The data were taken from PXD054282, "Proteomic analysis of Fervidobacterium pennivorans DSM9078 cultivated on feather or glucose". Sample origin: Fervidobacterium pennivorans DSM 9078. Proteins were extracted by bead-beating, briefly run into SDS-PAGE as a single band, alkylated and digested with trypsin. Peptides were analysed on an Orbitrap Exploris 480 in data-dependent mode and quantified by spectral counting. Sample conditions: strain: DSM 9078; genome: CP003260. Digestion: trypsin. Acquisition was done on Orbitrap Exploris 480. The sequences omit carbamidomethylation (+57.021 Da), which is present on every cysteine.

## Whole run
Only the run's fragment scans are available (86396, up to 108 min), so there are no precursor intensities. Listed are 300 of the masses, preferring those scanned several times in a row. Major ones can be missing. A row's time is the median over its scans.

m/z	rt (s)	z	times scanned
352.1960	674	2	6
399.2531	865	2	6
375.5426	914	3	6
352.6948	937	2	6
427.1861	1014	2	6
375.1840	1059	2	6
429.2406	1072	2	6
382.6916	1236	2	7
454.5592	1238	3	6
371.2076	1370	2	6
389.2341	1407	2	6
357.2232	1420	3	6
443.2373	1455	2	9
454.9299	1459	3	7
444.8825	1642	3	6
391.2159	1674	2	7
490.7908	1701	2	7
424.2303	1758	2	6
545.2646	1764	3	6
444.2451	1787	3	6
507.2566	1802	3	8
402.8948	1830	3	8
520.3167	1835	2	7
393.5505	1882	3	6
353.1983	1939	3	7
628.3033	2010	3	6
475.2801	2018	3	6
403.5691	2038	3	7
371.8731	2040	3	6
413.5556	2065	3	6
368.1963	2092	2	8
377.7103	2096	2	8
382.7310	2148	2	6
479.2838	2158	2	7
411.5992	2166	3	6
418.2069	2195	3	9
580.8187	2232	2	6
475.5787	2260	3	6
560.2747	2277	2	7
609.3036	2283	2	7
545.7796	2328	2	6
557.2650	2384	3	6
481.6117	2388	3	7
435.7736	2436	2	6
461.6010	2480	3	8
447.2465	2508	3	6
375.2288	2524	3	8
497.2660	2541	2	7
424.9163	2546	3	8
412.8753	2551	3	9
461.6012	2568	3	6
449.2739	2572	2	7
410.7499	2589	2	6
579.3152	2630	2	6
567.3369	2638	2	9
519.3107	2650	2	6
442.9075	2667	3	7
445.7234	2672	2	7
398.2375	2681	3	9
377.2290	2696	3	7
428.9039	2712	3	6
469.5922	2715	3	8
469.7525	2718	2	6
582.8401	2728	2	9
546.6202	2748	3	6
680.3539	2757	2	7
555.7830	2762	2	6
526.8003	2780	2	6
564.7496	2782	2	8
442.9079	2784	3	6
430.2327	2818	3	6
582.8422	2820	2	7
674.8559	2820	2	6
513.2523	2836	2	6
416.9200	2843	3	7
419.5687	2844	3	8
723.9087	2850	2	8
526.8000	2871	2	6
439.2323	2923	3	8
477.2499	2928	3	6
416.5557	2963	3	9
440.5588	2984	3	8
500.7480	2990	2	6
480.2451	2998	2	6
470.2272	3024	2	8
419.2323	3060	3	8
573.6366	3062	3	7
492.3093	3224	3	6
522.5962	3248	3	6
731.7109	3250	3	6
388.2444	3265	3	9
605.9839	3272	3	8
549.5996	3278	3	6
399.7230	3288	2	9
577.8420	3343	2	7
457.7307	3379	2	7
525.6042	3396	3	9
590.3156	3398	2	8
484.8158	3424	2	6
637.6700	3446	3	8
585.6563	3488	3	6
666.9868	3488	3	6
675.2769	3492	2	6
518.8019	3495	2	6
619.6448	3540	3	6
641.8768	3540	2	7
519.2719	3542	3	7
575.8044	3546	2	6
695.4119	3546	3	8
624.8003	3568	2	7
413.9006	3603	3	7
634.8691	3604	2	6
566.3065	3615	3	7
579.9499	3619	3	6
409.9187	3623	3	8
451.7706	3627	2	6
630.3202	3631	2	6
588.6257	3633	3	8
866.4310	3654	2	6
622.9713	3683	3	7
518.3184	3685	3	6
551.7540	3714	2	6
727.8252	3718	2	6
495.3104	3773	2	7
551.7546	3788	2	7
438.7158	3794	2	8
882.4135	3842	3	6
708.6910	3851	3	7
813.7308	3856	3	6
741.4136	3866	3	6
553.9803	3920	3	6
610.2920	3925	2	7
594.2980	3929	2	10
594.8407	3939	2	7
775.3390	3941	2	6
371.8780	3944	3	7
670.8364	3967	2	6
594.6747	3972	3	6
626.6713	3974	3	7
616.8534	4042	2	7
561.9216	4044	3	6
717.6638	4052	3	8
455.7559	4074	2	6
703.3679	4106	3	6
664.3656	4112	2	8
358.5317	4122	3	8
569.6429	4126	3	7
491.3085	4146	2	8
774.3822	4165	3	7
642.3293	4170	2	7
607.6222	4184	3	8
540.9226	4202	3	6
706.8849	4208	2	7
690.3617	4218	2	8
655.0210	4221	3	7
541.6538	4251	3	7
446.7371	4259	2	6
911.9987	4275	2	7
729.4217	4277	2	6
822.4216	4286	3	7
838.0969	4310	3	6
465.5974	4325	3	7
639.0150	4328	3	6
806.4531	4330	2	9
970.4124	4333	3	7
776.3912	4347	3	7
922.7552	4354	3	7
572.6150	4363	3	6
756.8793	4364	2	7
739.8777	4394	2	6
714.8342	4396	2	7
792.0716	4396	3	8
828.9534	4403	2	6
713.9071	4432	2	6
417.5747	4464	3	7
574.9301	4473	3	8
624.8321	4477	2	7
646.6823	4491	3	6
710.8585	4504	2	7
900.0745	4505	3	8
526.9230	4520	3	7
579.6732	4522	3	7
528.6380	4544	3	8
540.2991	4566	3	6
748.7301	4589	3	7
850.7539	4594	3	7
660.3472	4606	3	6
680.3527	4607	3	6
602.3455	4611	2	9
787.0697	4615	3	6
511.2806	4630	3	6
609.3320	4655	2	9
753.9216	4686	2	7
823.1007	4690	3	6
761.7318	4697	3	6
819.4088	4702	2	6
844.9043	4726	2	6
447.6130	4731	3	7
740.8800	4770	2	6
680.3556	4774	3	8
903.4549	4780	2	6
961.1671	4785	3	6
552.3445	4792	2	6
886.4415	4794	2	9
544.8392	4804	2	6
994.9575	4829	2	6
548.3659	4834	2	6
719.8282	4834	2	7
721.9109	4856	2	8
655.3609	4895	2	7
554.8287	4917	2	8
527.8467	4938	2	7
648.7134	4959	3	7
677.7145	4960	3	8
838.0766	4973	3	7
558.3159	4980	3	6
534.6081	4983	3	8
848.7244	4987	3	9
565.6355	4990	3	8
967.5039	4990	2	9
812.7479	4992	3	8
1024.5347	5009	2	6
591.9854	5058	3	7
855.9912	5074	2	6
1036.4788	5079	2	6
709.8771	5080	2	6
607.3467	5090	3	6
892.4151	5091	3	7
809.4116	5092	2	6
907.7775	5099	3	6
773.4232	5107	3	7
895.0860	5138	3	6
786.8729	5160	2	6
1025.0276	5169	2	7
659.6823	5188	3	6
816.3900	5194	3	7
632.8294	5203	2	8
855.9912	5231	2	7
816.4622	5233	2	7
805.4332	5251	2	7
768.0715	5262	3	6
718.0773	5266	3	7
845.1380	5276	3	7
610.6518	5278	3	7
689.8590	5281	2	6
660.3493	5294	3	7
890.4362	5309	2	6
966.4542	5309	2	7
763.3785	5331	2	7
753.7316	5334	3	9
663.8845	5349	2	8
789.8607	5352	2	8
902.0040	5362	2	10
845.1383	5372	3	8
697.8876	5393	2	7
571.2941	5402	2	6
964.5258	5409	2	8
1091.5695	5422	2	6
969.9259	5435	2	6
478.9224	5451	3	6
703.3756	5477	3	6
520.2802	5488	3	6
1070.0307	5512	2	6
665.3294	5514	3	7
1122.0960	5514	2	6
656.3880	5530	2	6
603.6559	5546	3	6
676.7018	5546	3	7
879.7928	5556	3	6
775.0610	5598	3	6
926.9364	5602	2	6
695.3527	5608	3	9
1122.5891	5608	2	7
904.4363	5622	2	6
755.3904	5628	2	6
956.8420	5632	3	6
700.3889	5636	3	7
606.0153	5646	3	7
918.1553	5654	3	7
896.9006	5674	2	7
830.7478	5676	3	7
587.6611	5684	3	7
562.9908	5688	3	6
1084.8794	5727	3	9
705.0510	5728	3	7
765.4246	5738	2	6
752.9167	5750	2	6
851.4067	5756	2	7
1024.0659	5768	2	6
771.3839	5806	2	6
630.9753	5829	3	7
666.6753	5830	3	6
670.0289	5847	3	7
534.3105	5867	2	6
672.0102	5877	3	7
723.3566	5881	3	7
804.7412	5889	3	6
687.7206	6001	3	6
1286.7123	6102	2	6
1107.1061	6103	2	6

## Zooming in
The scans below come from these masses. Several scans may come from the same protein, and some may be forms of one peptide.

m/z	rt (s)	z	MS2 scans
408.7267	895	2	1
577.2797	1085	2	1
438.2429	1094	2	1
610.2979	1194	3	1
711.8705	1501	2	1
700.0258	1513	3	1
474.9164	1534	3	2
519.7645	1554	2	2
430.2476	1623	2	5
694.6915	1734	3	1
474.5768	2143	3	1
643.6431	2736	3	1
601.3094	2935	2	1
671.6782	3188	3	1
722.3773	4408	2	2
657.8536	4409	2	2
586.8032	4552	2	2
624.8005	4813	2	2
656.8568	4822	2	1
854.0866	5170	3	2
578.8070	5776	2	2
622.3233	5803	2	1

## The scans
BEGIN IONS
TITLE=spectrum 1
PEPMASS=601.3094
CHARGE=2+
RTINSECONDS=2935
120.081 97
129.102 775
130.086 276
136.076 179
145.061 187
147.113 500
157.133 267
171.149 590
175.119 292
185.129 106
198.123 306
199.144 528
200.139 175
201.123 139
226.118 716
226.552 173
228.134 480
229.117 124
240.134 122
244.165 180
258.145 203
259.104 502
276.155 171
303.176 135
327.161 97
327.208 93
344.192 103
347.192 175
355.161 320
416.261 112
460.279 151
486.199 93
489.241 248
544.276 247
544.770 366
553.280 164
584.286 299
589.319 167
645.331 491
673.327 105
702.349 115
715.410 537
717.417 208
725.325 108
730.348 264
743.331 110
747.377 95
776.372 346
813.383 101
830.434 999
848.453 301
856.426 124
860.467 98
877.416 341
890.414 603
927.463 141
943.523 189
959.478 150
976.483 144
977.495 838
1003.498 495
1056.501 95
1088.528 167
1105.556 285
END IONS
Interpretation: SGNIDIGELQR
Assignment confidence: 0.99
Protein: Glycoside hydrolase (Ferpe_1204, H9UCP9)
Matched peaks:
175.119,y_1
303.176,y_2
416.261,y_3
715.410,y_6
830.434,y_7
943.523,y_8
145.061,b_2
259.104,b_3
355.161,b_4-NH3
Probably mixed in: VVINMGVGEGAR, charge 2, m/z 601.32; its peaks: b_2 199.144, y_5 489.241, y_7 645.331, y_8 776.372, y_9 890.414, y_10 1003.498

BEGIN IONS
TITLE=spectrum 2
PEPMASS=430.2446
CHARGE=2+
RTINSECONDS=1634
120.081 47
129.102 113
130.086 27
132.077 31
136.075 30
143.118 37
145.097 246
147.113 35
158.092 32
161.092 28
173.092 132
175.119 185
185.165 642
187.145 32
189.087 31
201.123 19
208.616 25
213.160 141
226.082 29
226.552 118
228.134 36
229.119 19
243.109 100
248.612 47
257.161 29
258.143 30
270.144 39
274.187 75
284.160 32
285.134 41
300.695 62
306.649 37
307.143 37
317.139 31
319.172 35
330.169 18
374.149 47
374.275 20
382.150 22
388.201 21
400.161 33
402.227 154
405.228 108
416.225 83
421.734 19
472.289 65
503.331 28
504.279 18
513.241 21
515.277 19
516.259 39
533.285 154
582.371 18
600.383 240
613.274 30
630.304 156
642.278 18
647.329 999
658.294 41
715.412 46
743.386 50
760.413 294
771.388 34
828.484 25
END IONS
Interpretation: VLNQMVR
Assignment confidence: 0.99
Protein: Glycoside hydrolase (Ferpe_1204, H9UCP9)
Matched peaks:
175.119,y_1
274.187,y_2
405.228,y_3
533.285,y_4
647.329,y_5
760.413,y_6
213.160,b_2
158.092,y_1-NH3
257.161,y_2-NH3
388.201,y_3-NH3
515.277,y_4-H2O
516.259,y_4-NH3
630.304,y_5-NH3
743.386,y_6-NH3
185.165,a_2
421.734,p-NH3^2
228.134,int. LN
243.109,int. NQ
374.149,int. NQM

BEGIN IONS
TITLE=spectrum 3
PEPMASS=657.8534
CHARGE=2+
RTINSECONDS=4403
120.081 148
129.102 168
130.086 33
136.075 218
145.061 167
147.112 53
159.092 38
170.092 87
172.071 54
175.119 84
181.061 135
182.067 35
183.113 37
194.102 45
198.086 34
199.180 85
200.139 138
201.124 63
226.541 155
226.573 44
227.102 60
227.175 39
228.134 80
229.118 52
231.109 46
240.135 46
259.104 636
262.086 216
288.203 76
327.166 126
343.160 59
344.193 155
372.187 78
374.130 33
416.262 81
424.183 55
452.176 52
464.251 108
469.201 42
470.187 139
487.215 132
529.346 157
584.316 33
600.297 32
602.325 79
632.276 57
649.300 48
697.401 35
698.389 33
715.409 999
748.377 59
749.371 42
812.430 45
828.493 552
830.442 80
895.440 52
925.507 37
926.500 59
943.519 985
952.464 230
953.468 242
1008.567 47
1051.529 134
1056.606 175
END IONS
Relative to scan 1, this peptide measures about 113.09 Da heavier. The peaks in common include scan 1's b_2 and b_3. Shifted by that mass: scan 1's y_1 to 288.203 (y_2 here), y_2 to 416.262 (y_3 here), y_3 to 529.346 (y_4 here), y_6 to 828.493 (y_7 here), y_7 to 943.519 (y_8 here).
Interpretation: SGNIDIGELQRL
Assignment confidence: 0.99
Protein: Glycoside hydrolase (Ferpe_1204, H9UCP9)
Matched peaks:
288.203,y_2
416.262,y_3
529.346,y_4
715.409,y_6
828.493,y_7
943.519,y_8
1056.606,y_9
145.061,b_2
259.104,b_3
372.187,b_4
487.215,b_5
600.297,b_6
697.401,y_6-H2O
698.389,y_6-NH3
925.507,y_8-H2O
926.500,y_8-NH3
469.201,b_5-H2O
470.187,b_5-NH3
231.109,a_3
344.193,a_4
172.071,int. GN
200.139,int. NI-CO
201.124,int. ID-CO
228.134,int. NI
229.118,int. ID
343.160,int. NID

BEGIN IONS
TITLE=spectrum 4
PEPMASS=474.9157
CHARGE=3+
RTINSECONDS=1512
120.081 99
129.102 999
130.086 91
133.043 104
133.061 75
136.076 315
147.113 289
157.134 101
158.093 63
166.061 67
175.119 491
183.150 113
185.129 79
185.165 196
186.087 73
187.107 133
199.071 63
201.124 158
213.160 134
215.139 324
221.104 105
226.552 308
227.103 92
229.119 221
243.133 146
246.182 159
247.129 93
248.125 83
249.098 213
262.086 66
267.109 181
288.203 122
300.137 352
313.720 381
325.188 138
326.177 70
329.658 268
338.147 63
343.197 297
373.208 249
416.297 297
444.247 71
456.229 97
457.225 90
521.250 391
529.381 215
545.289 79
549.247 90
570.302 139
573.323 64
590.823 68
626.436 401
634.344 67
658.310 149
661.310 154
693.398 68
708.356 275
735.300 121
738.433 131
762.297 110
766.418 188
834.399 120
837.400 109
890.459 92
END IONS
Interpretation: EHANETDPLKIR
Assignment confidence: 0.99
Protein: Glycoside hydrolase (Ferpe_1204, H9UCP9)
Matched peaks:
175.119,y_1
288.203,y_2
416.297,y_3
529.381,y_4
626.436,y_5
313.720,y_5^2
267.109,b_2
338.147,b_3
158.093,y_1-NH3
570.302,y_10-NH3^2
249.098,b_2-H2O

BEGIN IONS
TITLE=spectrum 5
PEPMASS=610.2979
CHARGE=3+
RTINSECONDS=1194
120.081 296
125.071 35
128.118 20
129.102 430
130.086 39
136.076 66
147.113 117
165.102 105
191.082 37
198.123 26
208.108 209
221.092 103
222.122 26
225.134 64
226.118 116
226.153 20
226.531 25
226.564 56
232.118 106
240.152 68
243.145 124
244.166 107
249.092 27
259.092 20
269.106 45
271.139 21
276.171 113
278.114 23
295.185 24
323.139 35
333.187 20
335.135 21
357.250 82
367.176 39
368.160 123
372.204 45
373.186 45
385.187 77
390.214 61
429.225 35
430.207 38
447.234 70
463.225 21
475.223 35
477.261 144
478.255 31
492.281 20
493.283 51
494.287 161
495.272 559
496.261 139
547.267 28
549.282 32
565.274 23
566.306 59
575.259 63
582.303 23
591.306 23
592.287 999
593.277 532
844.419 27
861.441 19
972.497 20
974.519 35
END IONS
Interpretation: M[+15.9949]TEVAKEHANETDPLK
Assignment confidence: 0.60
Close rivals: anything else [0.40]
Protein: Glycoside hydrolase (Ferpe_1204, H9UCP9), if the peptide is right
Matched peaks:
147.113,y_1
357.250,y_3
249.092,b_2
129.102,y_1-H2O
130.086,y_1-NH3
221.092,a_2

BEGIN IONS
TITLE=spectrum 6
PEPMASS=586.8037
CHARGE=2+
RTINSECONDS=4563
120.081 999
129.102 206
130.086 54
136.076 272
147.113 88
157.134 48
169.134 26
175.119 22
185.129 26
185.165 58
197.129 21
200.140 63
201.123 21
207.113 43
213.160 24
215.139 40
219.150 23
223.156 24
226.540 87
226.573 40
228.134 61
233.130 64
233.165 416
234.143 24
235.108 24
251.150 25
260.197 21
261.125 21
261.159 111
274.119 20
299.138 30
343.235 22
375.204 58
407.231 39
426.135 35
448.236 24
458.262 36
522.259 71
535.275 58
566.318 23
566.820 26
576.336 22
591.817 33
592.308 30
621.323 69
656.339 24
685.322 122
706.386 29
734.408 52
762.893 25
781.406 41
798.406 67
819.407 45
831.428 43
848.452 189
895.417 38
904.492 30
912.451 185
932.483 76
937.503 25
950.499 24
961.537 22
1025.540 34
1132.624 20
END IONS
Interpretation: FLNLYDM[+15.9949]LK
Assignment confidence: 0.99
Protein: Glycoside hydrolase (Ferpe_1204, H9UCP9)
Matched peaks:
147.113,y_1
260.197,y_2
407.231,y_3
522.259,y_4
685.322,y_5
798.406,y_6
912.451,y_7
1025.540,y_8
261.159,b_2
375.204,b_3
129.102,y_1-H2O
130.086,y_1-NH3
343.235,y_3-CH4SO
458.262,y_4-CH4SO
621.323,y_5-CH4SO
734.408,y_6-CH4SO
848.452,y_7-CH4SO
961.537,y_8-CH4SO
233.165,a_2
200.140,int. LN-CO
228.134,int. LN
233.130,int. M[+15.9949]L-CO
261.125,int. M[+15.9949]L
426.135,int. YDM[+15.9949]
120.081,immonium F
136.076,immonium Y

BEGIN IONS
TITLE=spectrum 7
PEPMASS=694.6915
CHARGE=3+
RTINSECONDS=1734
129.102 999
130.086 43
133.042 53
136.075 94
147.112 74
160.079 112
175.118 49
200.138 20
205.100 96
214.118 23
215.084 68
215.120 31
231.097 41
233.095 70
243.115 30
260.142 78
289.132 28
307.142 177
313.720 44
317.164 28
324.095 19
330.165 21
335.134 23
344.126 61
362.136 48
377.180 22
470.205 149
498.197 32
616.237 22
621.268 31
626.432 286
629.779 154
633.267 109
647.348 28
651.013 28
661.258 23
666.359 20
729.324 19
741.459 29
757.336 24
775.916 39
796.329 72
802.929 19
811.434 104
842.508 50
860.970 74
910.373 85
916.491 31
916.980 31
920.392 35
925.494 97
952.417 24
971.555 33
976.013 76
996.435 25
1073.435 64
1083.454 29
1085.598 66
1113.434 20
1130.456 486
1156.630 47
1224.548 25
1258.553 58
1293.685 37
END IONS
Compared with scan 4, the neutral mass is about 659.33 Da heavier. Recurring here: that scan's y_1, y_5 and y_5^2.
Interpretation: MTEVAKEHANETDPLKIR
Assignment confidence: 0.99
Protein: Glycoside hydrolase (Ferpe_1204, H9UCP9)
Matched peaks:
175.118,y_1
626.432,y_5
313.720,y_5^2
741.459,y_6
842.508,y_7
971.555,y_8
1085.598,y_9
1156.630,y_10
1293.685,y_11
647.348,y_11^2
775.916,y_13^2
811.434,y_14^2
860.970,y_15^2
925.494,y_16^2
976.013,y_17^2
651.013,y_17^3
233.095,b_2
362.136,b_3
200.138,y_3-NH3^2
802.929,y_14-NH3^2
916.491,y_16-H2O^2
916.980,y_16-NH3^2
215.084,b_2-H2O
344.126,b_3-H2O
205.100,a_2
330.165,int. TEV

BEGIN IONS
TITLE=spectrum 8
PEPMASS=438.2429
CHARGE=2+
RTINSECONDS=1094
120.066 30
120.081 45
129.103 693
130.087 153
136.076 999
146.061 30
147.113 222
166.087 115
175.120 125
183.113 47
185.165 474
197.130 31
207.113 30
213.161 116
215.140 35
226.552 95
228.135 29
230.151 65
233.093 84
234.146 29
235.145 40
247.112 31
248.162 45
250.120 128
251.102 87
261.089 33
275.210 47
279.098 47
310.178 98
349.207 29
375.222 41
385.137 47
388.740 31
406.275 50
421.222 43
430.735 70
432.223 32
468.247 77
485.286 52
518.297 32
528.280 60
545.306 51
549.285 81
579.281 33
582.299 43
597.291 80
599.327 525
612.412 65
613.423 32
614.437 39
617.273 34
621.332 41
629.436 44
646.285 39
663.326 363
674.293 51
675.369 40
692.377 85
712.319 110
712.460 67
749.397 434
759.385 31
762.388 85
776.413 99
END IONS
Relative to scan 2, the neutral mass is about 16.00 Da heavier. Recurring here: that scan's b_2 and y_1. Shifted by that mass: scan 2's y_3 to 421.222, y_4 to 549.285, y_5 to 663.326, y_6 to 776.413.
Interpretation: VLNQM[+15.9949]VR
Assignment confidence: 0.99
Protein: Glycoside hydrolase (Ferpe_1204, H9UCP9)
Matched peaks:
175.120,y_1
421.222,y_3
549.285,y_4
663.326,y_5
776.413,y_6
213.161,b_2
485.286,y_4-CH4SO
599.327,y_5-CH4SO
759.385,y_6-NH3
310.178,b_3-NH3
185.165,a_2

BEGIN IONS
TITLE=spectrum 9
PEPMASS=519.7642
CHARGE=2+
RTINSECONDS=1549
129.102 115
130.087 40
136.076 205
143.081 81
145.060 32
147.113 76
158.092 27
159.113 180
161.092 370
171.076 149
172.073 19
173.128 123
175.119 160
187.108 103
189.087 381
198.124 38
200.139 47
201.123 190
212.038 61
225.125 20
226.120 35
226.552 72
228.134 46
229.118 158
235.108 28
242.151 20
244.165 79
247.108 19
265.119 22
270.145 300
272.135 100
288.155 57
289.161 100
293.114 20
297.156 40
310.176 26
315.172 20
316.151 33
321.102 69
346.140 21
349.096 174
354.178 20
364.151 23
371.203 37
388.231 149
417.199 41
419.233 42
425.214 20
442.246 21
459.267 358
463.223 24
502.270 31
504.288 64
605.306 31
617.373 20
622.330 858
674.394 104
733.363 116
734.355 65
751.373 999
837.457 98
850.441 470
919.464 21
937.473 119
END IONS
Interpretation: TSVEYAVNR
Assignment confidence: 0.99
Protein: Glycoside hydrolase (Ferpe_1204, H9UCP9)
Matched peaks:
175.119,y_1
289.161,y_2
388.231,y_3
459.267,y_4
622.330,y_5
751.373,y_6
850.441,y_7
937.473,y_8
189.087,b_2
288.155,b_3
417.199,b_4
158.092,y_1-NH3
272.135,y_2-NH3
371.203,y_3-NH3
605.306,y_5-NH3
733.363,y_6-H2O
919.464,y_8-H2O
171.076,b_2-H2O
270.145,b_3-H2O
161.092,a_2
159.113,int. SV-CO
187.108,int. SV
201.123,int. VE-CO
229.118,int. VE
235.108,int. YA
265.119,int. EY-CO
293.114,int. EY
316.151,int. SVE
346.140,int. EYA-H2O
364.151,int. EYA
136.076,immonium Y

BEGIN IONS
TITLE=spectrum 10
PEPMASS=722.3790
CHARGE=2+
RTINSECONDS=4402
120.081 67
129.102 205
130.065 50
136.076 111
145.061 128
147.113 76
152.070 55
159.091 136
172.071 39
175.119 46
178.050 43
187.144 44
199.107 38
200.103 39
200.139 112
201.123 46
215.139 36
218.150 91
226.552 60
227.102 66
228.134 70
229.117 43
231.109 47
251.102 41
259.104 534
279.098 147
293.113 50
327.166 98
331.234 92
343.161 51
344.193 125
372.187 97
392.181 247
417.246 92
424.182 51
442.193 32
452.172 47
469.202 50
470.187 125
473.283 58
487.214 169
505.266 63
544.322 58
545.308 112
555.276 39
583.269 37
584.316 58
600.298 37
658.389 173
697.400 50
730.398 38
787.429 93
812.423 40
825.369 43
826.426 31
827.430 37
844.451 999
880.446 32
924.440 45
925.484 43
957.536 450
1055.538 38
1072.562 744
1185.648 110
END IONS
Compared with scan 3, the neutral mass is about 129.05 Da heavier. Recurring here: that scan's b_2, b_3, b_4, b_5 and b_6. Moved by the same mass: scan 3's y_2 to 417.246 (y_3 here), y_3 to 545.308 (y_4 here), y_4 to 658.389 (y_5 here), y_6 to 844.451 (y_7 here), y_7 to 957.536 (y_8 here).
Interpretation: SGNIDIGELQRLE
Assignment confidence: 0.90
Protein: Glycoside hydrolase (Ferpe_1204, H9UCP9)
Matched peaks:
417.246,y_3
545.308,y_4
658.389,y_5
787.429,y_6
844.451,y_7
957.536,y_8
1072.562,y_9
1185.648,y_10
145.061,b_2
259.104,b_3
372.187,b_4
487.214,b_5
600.298,b_6
827.430,y_7-NH3
1055.538,y_9-NH3
584.316,y_10-H2O^2
469.202,b_5-H2O
470.187,b_5-NH3
583.269,b_6-NH3
231.109,a_3
344.193,a_4
172.071,int. GN
200.139,int. NI-CO
201.123,int. ID-CO
228.134,int. NI
229.117,int. ID
343.161,int. NID

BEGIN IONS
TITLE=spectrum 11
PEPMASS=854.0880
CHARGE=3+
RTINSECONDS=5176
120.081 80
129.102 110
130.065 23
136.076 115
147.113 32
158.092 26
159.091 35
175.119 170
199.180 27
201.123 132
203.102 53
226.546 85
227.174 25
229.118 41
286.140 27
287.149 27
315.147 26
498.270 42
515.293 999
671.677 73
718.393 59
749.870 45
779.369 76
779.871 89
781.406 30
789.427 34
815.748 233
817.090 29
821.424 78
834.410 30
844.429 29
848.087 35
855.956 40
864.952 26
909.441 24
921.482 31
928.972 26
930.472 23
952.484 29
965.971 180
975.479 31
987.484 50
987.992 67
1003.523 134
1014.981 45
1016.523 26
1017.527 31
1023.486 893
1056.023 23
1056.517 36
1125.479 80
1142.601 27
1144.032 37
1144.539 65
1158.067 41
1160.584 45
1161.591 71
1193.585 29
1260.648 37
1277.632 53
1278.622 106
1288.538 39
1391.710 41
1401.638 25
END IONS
Interpretation: DIGFDREYEYIRPYIDPSGVR
Assignment confidence: 0.99
Protein: Glycoside hydrolase (Ferpe_1204, H9UCP9)
Matched peaks:
175.119,y_1
515.293,y_5
1003.523,y_9
718.393,y_12^2
928.972,y_15^2
815.748,y_20^3
229.118,b_2
286.140,b_3
1125.479,b_9
1288.538,b_10
1401.638,b_11
779.369,b_12^2
909.441,b_14^2
965.971,b_15^2
1023.486,b_16^2
1144.032,b_19^2
1193.585,b_20^2
158.092,y_1-NH3
498.270,y_5-NH3
1142.601,y_10-NH3
1056.023,y_17-NH3^2
1158.067,y_19-NH3^2
1014.981,b_16-NH3^2
201.123,a_2
848.087,p-H2O^3
120.081,immonium F
136.076,immonium Y
779.871,b_12^2+i
1056.517,y_17-NH3^2+i
1144.539,b_19^2+i

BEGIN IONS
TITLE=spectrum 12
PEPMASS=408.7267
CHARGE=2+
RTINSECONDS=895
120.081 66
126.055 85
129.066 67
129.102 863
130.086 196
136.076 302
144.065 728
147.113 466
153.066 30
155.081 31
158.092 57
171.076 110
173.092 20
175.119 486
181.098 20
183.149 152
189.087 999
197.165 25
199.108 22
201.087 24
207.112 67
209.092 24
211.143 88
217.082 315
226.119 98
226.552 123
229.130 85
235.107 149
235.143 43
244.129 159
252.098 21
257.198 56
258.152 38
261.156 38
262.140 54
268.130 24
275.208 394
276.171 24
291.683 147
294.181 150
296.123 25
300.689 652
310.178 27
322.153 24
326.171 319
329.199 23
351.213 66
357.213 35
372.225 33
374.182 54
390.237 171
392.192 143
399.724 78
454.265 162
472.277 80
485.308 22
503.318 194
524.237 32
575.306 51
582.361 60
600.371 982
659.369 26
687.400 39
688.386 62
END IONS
Interpretation: DTPLDKK
Assignment confidence: 0.95
Protein: Glycoside hydrolase (Ferpe_1204, H9UCP9)
Matched peaks:
147.113,y_1
275.208,y_2
390.237,y_3
503.318,y_4
600.371,y_5
300.689,y_5^2
351.213,y_6^2
217.082,b_2
129.102,y_1-H2O
130.086,y_1-NH3
257.198,y_2-H2O
372.225,y_3-H2O
485.308,y_4-H2O
582.361,y_5-H2O
291.683,y_5-H2O^2
296.123,b_3-H2O
524.237,b_5-H2O
189.087,a_2
399.724,p-H2O^2
181.098,int. TP-H2O
183.149,int. PL-CO
199.108,int. TP
211.143,int. PL
244.129,int. DK
326.171,int. PLD
357.213,int. LDK
454.265,int. PLDK

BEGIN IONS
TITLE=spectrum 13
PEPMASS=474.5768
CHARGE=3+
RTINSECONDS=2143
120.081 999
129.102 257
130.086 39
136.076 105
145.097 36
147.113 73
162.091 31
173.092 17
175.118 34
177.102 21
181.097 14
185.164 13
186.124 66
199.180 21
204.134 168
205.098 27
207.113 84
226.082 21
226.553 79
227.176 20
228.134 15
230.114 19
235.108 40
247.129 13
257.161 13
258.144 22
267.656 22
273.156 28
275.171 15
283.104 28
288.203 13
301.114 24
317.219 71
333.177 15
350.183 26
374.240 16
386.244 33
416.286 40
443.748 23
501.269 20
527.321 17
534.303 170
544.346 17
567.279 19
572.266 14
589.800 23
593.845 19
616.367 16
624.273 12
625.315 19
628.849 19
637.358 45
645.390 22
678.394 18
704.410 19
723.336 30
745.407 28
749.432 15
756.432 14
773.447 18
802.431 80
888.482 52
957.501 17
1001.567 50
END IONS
Interpretation: ATAYEHAKDFLR
Assignment confidence: 0.99
Protein: Glycoside hydrolase (Ferpe_1204, H9UCP9)
Matched peaks:
175.118,y_1
288.203,y_2
678.394,y_5
749.432,y_6
443.748,y_7^2
589.800,y_9^2
625.315,y_10^2
173.092,b_2
145.097,a_2
120.081,immonium F
136.076,immonium Y
Probably mixed in: FSGKLDQTQVIGK, charge 3, m/z 474.26; its peaks: y_1 147.113, y_2 204.134, b_2 235.108, y_3 317.219, y_4 416.286, y_5 544.346, y_6 645.390, y_7 773.447, y_8 888.482, y_9 1001.567

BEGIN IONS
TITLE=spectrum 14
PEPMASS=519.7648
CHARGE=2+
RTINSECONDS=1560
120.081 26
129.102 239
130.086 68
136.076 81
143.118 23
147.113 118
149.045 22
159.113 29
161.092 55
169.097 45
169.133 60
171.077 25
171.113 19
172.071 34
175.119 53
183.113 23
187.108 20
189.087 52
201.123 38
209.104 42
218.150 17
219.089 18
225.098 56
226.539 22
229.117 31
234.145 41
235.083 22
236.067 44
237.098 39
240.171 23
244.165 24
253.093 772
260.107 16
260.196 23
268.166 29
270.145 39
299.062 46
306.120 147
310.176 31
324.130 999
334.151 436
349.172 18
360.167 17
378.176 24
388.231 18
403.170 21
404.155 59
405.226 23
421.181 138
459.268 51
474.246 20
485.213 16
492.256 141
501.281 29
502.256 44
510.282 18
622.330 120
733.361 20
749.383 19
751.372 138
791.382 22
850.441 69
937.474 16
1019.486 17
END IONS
Same precursor as scan 9 and at about the same time. Recurring here: scan 9's b_2, y_1, y_3, y_4, y_5, y_6, y_7 and y_8.
Interpretation: TSVEYAVNR
Assignment confidence: 0.90
Protein: Glycoside hydrolase (Ferpe_1204, H9UCP9)
Matched peaks:
175.119,y_1
388.231,y_3
459.268,y_4
622.330,y_5
751.372,y_6
850.441,y_7
937.474,y_8
189.087,b_2
733.361,y_6-H2O
171.077,b_2-H2O
270.145,b_3-H2O
161.092,a_2
136.076,immonium Y

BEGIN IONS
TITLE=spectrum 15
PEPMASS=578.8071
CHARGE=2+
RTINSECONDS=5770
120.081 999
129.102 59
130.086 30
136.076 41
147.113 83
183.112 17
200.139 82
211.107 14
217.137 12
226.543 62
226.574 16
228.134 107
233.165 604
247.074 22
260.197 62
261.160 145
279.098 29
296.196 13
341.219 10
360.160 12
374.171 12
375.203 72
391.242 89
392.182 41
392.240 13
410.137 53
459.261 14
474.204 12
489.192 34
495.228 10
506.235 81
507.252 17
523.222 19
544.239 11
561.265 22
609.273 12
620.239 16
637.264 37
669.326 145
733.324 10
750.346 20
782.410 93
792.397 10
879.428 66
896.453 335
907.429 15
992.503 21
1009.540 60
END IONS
Against scan 6, this peptide measures about 15.99 Da lighter. Shared peaks include scan 6's b_2, b_3, y_1 and y_2. Moved by the same mass: that scan's y_3 to 391.242, y_5 to 669.326, y_6 to 782.410, y_7 to 896.453, y_8 to 1009.540.
Interpretation: FLNLYDMLK
Assignment confidence: 0.99
Protein: Glycoside hydrolase (Ferpe_1204, H9UCP9)
Matched peaks:
147.113,y_1
260.197,y_2
391.242,y_3
669.326,y_5
782.410,y_6
896.453,y_7
1009.540,y_8
261.160,b_2
375.203,b_3
129.102,y_1-H2O
130.086,y_1-NH3
879.428,y_7-NH3
233.165,a_2
200.139,int. LN-CO
228.134,int. LN
247.074,int. DM
279.098,int. YD
341.219,int. LNL
360.160,int. DML
392.182,int. LYD
410.137,int. YDM
523.222,int. LYDM
120.081,immonium F
136.076,immonium Y

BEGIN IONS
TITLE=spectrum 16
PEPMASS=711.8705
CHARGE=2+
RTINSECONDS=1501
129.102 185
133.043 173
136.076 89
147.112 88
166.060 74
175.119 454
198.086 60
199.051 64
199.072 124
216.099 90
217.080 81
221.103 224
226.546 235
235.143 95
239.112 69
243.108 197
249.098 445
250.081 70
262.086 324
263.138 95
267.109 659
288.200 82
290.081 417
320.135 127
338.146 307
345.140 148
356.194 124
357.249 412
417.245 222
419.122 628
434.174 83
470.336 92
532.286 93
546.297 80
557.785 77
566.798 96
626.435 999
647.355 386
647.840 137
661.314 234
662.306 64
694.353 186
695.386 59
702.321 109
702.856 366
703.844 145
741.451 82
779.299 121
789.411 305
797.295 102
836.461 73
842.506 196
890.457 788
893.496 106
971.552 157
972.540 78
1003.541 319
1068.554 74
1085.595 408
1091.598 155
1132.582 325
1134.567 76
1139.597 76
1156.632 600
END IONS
Same neutral mass as scan 4, at another charge and at about the same time. Shared peaks include that scan's b_2, b_3, y_1, y_2 and y_5.
Interpretation: EHANETDPLKIR
Assignment confidence: 0.99
Protein: Glycoside hydrolase (Ferpe_1204, H9UCP9)
Matched peaks:
175.119,y_1
288.200,y_2
626.435,y_5
842.506,y_7
971.552,y_8
1085.595,y_9
1156.632,y_10
647.355,y_11^2
267.109,b_2
338.146,b_3
1139.597,y_10-NH3
249.098,b_2-H2O
320.135,b_3-H2O
434.174,b_4-H2O
779.299,b_7-H2O
239.112,a_2
199.072,int. TD-H2O
217.080,int. TD
345.140,int. NET

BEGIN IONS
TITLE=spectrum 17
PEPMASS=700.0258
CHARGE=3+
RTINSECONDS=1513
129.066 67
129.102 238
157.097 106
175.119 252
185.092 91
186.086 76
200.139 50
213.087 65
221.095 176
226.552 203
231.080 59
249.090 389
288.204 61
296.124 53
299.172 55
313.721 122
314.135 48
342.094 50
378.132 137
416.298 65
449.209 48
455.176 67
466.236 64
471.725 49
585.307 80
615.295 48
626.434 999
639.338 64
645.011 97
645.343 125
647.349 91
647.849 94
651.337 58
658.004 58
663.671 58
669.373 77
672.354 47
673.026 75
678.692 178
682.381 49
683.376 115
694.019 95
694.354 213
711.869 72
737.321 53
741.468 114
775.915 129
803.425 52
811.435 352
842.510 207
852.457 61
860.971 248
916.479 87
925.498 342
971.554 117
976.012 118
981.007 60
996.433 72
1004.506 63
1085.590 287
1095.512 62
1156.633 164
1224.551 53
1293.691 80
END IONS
Against scan 7, the neutral mass is about 16.00 Da heavier. Shared peaks include scan 7's y_10, y_11, y_11^2, y_13^2, y_14^2, y_15^2, y_16^2 and y_17^2. Shifted by that mass: scan 7's b_2 to 249.090, b_3 to 378.132.
Interpretation: M[+15.9949]TEVAKEHANETDPLKIR
Assignment confidence: 0.99
Protein: Glycoside hydrolase (Ferpe_1204, H9UCP9)
Matched peaks:
175.119,y_1
288.204,y_2
416.298,y_3
626.434,y_5
313.721,y_5^2
741.468,y_6
842.510,y_7
971.554,y_8
1085.590,y_9
1156.633,y_10
1293.691,y_11
647.349,y_11^2
711.869,y_12^2
775.915,y_13^2
811.435,y_14^2
860.971,y_15^2
925.498,y_16^2
976.012,y_17^2
249.090,b_2
378.132,b_3
471.725,b_8^2
200.139,y_3-NH3^2
852.457,y_15-NH3^2
916.479,y_16-H2O^2
185.092,b_2-CH4SO
231.080,b_2-H2O
314.135,b_3-CH4SO
221.095,a_2
678.692,p-CH4SO^3
694.019,p-H2O^3
694.354,p-NH3^3
186.086,int. AN
213.087,int. DP
647.849,y_11^2+i

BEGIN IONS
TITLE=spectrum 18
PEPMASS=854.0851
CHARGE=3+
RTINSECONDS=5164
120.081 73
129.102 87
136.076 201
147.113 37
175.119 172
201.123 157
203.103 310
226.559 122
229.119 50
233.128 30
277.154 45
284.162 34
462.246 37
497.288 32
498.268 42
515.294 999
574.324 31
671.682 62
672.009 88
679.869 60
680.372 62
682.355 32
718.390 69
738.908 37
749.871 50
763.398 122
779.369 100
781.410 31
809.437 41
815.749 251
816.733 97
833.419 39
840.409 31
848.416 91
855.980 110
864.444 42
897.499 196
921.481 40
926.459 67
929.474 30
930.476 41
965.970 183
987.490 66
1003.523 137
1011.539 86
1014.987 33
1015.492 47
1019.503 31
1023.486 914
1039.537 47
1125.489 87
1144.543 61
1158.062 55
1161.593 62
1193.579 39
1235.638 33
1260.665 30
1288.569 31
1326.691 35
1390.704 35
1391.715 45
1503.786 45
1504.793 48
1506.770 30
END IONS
The same precursor as scan 11 and at about the same time. Recurring here: scan 11's b_15^2, b_16^2, b_20^2, y_1, y_5, y_9, y_12^2 and y_20^3.
Interpretation: DIGFDREYEYIRPYIDPSGVR
Assignment confidence: 0.90
Protein: Glycoside hydrolase (Ferpe_1204, H9UCP9)
Matched peaks:
175.119,y_1
515.294,y_5
1003.523,y_9
718.390,y_12^2
864.444,y_14^2
815.749,y_20^3
229.119,b_2
1125.489,b_9
779.369,b_12^2
965.970,b_15^2
1023.486,b_16^2
1193.579,b_20^2
497.288,y_5-H2O
498.268,y_5-NH3
1158.062,y_19-NH3^2
201.123,a_2
848.416,p-NH3^3
277.154,int. YI
120.081,immonium F
136.076,immonium Y

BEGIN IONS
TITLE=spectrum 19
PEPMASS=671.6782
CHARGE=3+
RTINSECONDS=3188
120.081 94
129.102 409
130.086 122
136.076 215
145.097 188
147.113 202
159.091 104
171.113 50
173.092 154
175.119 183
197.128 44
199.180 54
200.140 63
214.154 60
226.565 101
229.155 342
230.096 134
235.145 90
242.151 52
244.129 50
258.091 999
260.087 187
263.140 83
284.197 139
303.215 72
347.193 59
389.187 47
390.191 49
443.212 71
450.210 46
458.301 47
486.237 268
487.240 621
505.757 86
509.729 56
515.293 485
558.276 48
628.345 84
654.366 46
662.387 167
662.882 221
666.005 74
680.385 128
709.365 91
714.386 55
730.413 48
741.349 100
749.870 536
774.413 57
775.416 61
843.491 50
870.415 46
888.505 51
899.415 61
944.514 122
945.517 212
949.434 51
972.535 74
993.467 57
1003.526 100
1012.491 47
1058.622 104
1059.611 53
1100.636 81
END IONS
Compared with scan 18, this peptide measures about 547.22 Da lighter. The peaks in common include that scan's y_1, y_5 and y_9. Moved by the same mass, divided by the ion's charge: that scan's b_12^2 to 505.757 (b_7^2 here), b_16^2 to 749.870 (b_11^2 here).
Interpretation: REYEYIRPYIDPSGVR
Assignment confidence: 0.70
Close rivals: anything else [0.30]
Protein: Glycoside hydrolase (Ferpe_1204, H9UCP9), if the peptide is right
Matched peaks:
175.119,y_1
515.293,y_5
1003.526,y_9
505.757,b_7^2
749.870,b_11^2
628.345,y_11-NH3^2
666.005,p-NH3^3
244.129,int. SGV
136.076,immonium Y

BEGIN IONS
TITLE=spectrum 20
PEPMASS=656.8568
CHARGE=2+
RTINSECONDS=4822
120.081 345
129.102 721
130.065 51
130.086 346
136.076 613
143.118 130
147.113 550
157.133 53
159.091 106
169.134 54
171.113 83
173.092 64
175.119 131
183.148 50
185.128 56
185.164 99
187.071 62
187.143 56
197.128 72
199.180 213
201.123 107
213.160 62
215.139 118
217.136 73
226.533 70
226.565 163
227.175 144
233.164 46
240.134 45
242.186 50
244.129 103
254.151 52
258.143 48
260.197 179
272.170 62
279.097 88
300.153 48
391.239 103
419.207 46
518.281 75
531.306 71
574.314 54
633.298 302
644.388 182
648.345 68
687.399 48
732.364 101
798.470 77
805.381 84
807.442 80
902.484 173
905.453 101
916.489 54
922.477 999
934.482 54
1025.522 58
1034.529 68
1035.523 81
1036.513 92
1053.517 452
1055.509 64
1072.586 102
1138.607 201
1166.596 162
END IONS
Relative to scan 15, this peptide measures about 156.10 Da heavier. Recurring here: scan 15's y_1, y_2 and y_3. Shifted by that mass: scan 15's b_3 to 531.306 (b_4 here).
Interpretation: RFLNLYDMLK
Assignment confidence: 0.99
Protein: Glycoside hydrolase (Ferpe_1204, H9UCP9)
Matched peaks:
147.113,y_1
260.197,y_2
391.239,y_3
531.306,b_4
644.388,b_5
807.442,b_6
922.477,b_7
1053.517,b_8
1166.596,b_9
129.102,y_1-H2O
130.086,y_1-NH3
242.186,y_2-H2O
905.453,b_7-NH3
1025.522,a_8
1138.607,a_9
648.345,p-NH3^2
279.097,int. YD
120.081,immonium F
136.076,immonium Y

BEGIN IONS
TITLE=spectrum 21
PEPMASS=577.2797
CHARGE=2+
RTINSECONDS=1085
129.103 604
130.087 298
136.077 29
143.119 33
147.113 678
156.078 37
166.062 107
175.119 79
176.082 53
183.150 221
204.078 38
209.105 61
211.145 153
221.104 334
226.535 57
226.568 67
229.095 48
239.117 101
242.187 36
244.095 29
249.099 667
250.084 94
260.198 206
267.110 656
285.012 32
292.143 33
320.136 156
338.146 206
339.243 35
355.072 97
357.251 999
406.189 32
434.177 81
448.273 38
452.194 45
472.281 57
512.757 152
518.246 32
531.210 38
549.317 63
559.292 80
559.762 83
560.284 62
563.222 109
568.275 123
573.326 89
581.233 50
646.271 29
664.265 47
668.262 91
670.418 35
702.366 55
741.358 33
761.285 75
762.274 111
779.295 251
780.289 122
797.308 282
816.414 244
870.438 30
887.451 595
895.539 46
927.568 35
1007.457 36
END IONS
Relative to scan 4, the neutral mass is about 269.18 Da lighter. Recurring here: that scan's b_2 and b_3. Shifted by that mass: scan 4's y_3 to 147.113 (y_1 here), y_4 to 260.198 (y_2 here), y_5 to 357.251 (y_3 here).
Interpretation: EHANETDPLK
Assignment confidence: 0.99
Protein: Glycoside hydrolase (Ferpe_1204, H9UCP9)
Matched peaks:
147.113,y_1
260.198,y_2
357.251,y_3
472.281,y_4
573.326,y_5
702.366,y_6
816.414,y_7
887.451,y_8
512.757,y_9^2
267.110,b_2
338.146,b_3
452.194,b_4
581.233,b_5
797.308,b_7
129.103,y_1-H2O
130.087,y_1-NH3
242.187,y_2-H2O
339.243,y_3-H2O
249.099,b_2-H2O
320.136,b_3-H2O
434.177,b_4-H2O
563.222,b_5-H2O
664.265,b_6-H2O
779.295,b_7-H2O
780.289,b_7-NH3
239.117,a_2
568.275,p-H2O^2
183.150,int. PL-CO
209.105,int. HA
211.145,int. PL
244.095,int. NE

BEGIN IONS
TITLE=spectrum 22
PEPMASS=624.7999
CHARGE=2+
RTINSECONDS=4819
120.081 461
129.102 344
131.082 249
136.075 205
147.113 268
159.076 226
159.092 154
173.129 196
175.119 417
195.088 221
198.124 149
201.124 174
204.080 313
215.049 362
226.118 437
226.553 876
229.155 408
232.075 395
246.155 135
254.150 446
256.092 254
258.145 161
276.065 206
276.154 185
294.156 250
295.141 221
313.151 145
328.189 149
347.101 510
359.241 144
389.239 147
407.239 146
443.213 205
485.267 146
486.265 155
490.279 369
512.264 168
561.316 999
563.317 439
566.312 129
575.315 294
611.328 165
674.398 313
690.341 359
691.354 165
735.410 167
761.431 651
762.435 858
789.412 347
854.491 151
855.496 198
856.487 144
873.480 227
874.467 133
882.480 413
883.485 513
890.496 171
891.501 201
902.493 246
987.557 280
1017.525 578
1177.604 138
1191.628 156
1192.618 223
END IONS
Interpretation: ACDLVDWIEK
Assignment confidence: 0.99
Protein: Glycoside hydrolase (Ferpe_1204, H9UCP9)
Matched peaks:
147.113,y_1
276.154,y_2
389.239,y_3
575.315,y_4
690.341,y_5
789.412,y_6
902.493,y_7
1017.525,y_8
232.075,b_2
347.101,b_3
129.102,y_1-H2O
258.145,y_2-H2O
204.080,a_2
443.213,int. DLVD
159.092,immonium W
Probably mixed in: GTIVGHIGFPQSIAMIAR, charge 3, m/z 623.34; its peaks: b_2 159.076, y_1 175.119, y_2 246.155, y_3 359.241, y_4 490.279, y_5 561.316, y_6 674.398, b_8 735.410, y_7 761.431, b_9 882.480

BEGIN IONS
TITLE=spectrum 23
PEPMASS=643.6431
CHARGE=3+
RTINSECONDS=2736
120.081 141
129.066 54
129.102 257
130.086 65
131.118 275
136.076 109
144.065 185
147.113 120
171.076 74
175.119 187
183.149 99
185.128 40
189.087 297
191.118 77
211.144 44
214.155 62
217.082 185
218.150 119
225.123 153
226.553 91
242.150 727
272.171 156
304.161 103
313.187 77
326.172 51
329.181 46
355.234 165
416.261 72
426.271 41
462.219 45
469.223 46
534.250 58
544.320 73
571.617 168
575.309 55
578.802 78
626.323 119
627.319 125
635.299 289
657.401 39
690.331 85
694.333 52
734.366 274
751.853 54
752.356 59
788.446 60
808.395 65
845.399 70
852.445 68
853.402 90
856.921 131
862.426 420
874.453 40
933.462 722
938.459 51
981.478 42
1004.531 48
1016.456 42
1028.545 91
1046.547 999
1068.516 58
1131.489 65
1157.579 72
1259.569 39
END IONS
Compared with scan 12, the neutral mass is about 1112.47 Da heavier. Shared peaks include that scan's b_2 and y_1. Moved by the same mass, divided by the ion's charge: that scan's y_5^2 to 856.921 (y_14^2 here).
Interpretation: DTPLDKKDYYDIDEAK
Assignment confidence: 0.99
Protein: Glycoside hydrolase (Ferpe_1204, H9UCP9)
Matched peaks:
147.113,y_1
218.150,y_2
462.219,y_4
575.309,y_5
690.331,y_6
1016.456,y_8
1131.489,y_9
1259.569,y_10
694.333,y_11^2
751.853,y_12^2
808.395,y_13^2
856.921,y_14^2
571.617,y_14^3
217.082,b_2
129.102,y_1-H2O
130.086,y_1-NH3
329.181,y_3-H2O
189.087,a_2
326.172,int. PLD
136.076,immonium Y
752.356,y_12^2+i

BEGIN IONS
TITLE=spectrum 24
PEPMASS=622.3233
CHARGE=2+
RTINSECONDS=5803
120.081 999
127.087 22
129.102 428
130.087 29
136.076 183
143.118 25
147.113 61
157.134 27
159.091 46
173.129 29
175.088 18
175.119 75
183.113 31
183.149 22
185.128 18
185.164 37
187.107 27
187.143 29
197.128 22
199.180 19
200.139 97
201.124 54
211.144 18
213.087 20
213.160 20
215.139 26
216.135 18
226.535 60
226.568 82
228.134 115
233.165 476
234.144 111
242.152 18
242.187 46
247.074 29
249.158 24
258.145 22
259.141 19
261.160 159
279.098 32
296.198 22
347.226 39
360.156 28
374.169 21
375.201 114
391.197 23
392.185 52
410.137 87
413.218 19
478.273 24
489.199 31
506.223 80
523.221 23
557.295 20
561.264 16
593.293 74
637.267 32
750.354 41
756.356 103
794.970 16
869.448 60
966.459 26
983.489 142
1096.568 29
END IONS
Relative to scan 15, this peptide measures about 87.03 Da heavier. Shared peaks include that scan's b_2 and b_3. Shifted by that mass: that scan's y_1 to 234.144 (y_2 here), y_2 to 347.226 (y_3 here), y_3 to 478.273 (y_4 here), y_5 to 756.356 (y_6 here), y_6 to 869.448 (y_7 here).
Interpretation: FLNLYDMLKS
Assignment confidence: 0.99
Protein: Glycoside hydrolase (Ferpe_1204, H9UCP9)
Matched peaks:
234.144,y_2
347.226,y_3
478.273,y_4
593.293,y_5
756.356,y_6
869.448,y_7
983.489,y_8
1096.568,y_9
261.160,b_2
375.201,b_3
216.135,y_2-H2O
966.459,y_8-NH3
233.165,a_2
200.139,int. LN-CO
228.134,int. LN
242.187,int. LK
247.074,int. DM
279.098,int. YD
360.156,int. DML
391.197,int. NLY
410.137,int. YDM
506.223,int. NLYD
523.221,int. LYDM
120.081,immonium F
136.076,immonium Y

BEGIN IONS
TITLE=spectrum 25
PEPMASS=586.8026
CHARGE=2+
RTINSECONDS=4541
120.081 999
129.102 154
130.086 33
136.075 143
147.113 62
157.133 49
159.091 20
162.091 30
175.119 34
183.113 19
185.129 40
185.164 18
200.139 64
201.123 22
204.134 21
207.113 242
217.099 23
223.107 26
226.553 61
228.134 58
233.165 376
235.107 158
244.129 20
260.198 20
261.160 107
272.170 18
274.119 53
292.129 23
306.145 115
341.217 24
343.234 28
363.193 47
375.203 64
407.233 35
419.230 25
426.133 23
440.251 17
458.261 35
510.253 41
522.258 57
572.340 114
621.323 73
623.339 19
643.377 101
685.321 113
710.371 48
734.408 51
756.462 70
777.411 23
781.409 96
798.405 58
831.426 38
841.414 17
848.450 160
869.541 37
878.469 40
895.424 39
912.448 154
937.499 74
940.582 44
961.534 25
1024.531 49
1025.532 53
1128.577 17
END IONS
Same precursor as scan 6 and at about the same time. Shared peaks include that scan's y_1, y_2, y_3, y_4, y_5, y_6, y_7 and y_8.
Interpretation: FLNLYDM[+15.9949]LK
Assignment confidence: 0.99
Protein: Glycoside hydrolase (Ferpe_1204, H9UCP9)
Matched peaks:
147.113,y_1
260.198,y_2
407.233,y_3
522.258,y_4
685.321,y_5
798.405,y_6
912.448,y_7
1025.532,y_8
261.160,b_2
375.203,b_3
129.102,y_1-H2O
130.086,y_1-NH3
343.234,y_3-CH4SO
458.261,y_4-CH4SO
621.323,y_5-CH4SO
734.408,y_6-CH4SO
848.450,y_7-CH4SO
895.424,y_7-NH3
961.534,y_8-CH4SO
233.165,a_2
200.139,int. LN-CO
228.134,int. LN
341.217,int. LNL
426.133,int. YDM[+15.9949]
120.081,immonium F
136.075,immonium Y
Probably mixed in: FSGVASLFTDK, charge 2, m/z 586.30; its peaks: b_2 235.107, b_3 292.129, y_4 510.253, y_5 623.339, y_6 710.371, y_7 781.409, y_9 937.499, y_10 1024.531

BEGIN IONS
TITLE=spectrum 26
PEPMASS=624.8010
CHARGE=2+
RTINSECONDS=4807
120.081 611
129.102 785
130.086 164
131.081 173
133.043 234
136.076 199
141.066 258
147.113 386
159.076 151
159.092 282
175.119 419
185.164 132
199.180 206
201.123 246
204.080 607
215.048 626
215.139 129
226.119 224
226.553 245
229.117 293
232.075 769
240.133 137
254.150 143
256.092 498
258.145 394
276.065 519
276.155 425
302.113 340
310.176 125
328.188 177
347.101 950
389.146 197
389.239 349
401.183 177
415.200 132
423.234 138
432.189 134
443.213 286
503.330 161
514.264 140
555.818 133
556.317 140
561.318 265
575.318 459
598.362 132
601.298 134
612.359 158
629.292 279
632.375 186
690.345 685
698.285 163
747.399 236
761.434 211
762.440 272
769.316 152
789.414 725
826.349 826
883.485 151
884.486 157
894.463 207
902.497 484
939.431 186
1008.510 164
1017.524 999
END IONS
Same precursor as scan 22 and at about the same time. Shared peaks include scan 22's y_1, y_2, y_3, y_4, y_5, y_6, y_7 and y_8.
Interpretation: ACDLVDWIEK
Assignment confidence: 0.99
Protein: Glycoside hydrolase (Ferpe_1204, H9UCP9)
Matched peaks:
147.113,y_1
276.155,y_2
389.239,y_3
575.318,y_4
690.345,y_5
789.414,y_6
902.497,y_7
1017.524,y_8
232.075,b_2
347.101,b_3
129.102,y_1-H2O
130.086,y_1-NH3
258.145,y_2-H2O
884.486,y_7-H2O
204.080,a_2
328.188,int. DLV
389.146,int. CDL
401.183,int. VDW
415.200,int. DWI
443.213,int. DLVD
514.264,int. LVDW
133.043,immonium C(cam)
159.092,immonium W

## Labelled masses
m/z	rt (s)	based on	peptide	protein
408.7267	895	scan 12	DTPLDKK	Glycoside hydrolase (H9UCP9)
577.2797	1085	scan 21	EHANETDPLK	Glycoside hydrolase (H9UCP9)
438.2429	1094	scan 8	VLNQM[+15.9949]VR	Glycoside hydrolase (H9UCP9)
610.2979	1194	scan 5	M[+15.9949]TEVAKEHANETDPLK (uncertain)	Glycoside hydrolase (H9UCP9), if the peptide is right
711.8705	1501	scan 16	EHANETDPLKIR	Glycoside hydrolase (H9UCP9)
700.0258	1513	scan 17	M[+15.9949]TEVAKEHANETDPLKIR	Glycoside hydrolase (H9UCP9)
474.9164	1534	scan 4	EHANETDPLKIR	Glycoside hydrolase (H9UCP9)
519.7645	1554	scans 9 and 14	TSVEYAVNR	Glycoside hydrolase (H9UCP9)
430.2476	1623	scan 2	VLNQMVR	Glycoside hydrolase (H9UCP9)
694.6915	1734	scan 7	MTEVAKEHANETDPLKIR	Glycoside hydrolase (H9UCP9)
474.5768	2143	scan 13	ATAYEHAKDFLR	Glycoside hydrolase (H9UCP9)
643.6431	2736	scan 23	DTPLDKKDYYDIDEAK	Glycoside hydrolase (H9UCP9)
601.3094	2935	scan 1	SGNIDIGELQR	Glycoside hydrolase (H9UCP9)
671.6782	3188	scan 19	REYEYIRPYIDPSGVR (uncertain)	Glycoside hydrolase (H9UCP9), if the peptide is right
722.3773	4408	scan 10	SGNIDIGELQRLE	Glycoside hydrolase (H9UCP9)
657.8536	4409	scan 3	SGNIDIGELQRL	Glycoside hydrolase (H9UCP9)
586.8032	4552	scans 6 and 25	FLNLYDM[+15.9949]LK	Glycoside hydrolase (H9UCP9)
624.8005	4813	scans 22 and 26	ACDLVDWIEK	Glycoside hydrolase (H9UCP9)
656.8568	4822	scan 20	RFLNLYDMLK	Glycoside hydrolase (H9UCP9)
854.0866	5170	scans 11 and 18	DIGFDREYEYIRPYIDPSGVR	Glycoside hydrolase (H9UCP9)
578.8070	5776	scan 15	FLNLYDMLK	Glycoside hydrolase (H9UCP9)
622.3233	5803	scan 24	FLNLYDMLKS	Glycoside hydrolase (H9UCP9)

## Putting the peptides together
- Scans 1, 2, 3, 4, 6, 7, 8, 9, 10, 11, 12, 13, 14, 15, 16, 17, 18, 20, 21, 22, 23, 24, 25 and 26: 16 peptides of Glycoside hydrolase (Ferpe_1204, H9UCP9). These scans cover residues 264-284, 298-325, 383-392, 431-455, 473-481 and 488-510 of its 527 residues. Scans 5 and 19 may belong here too.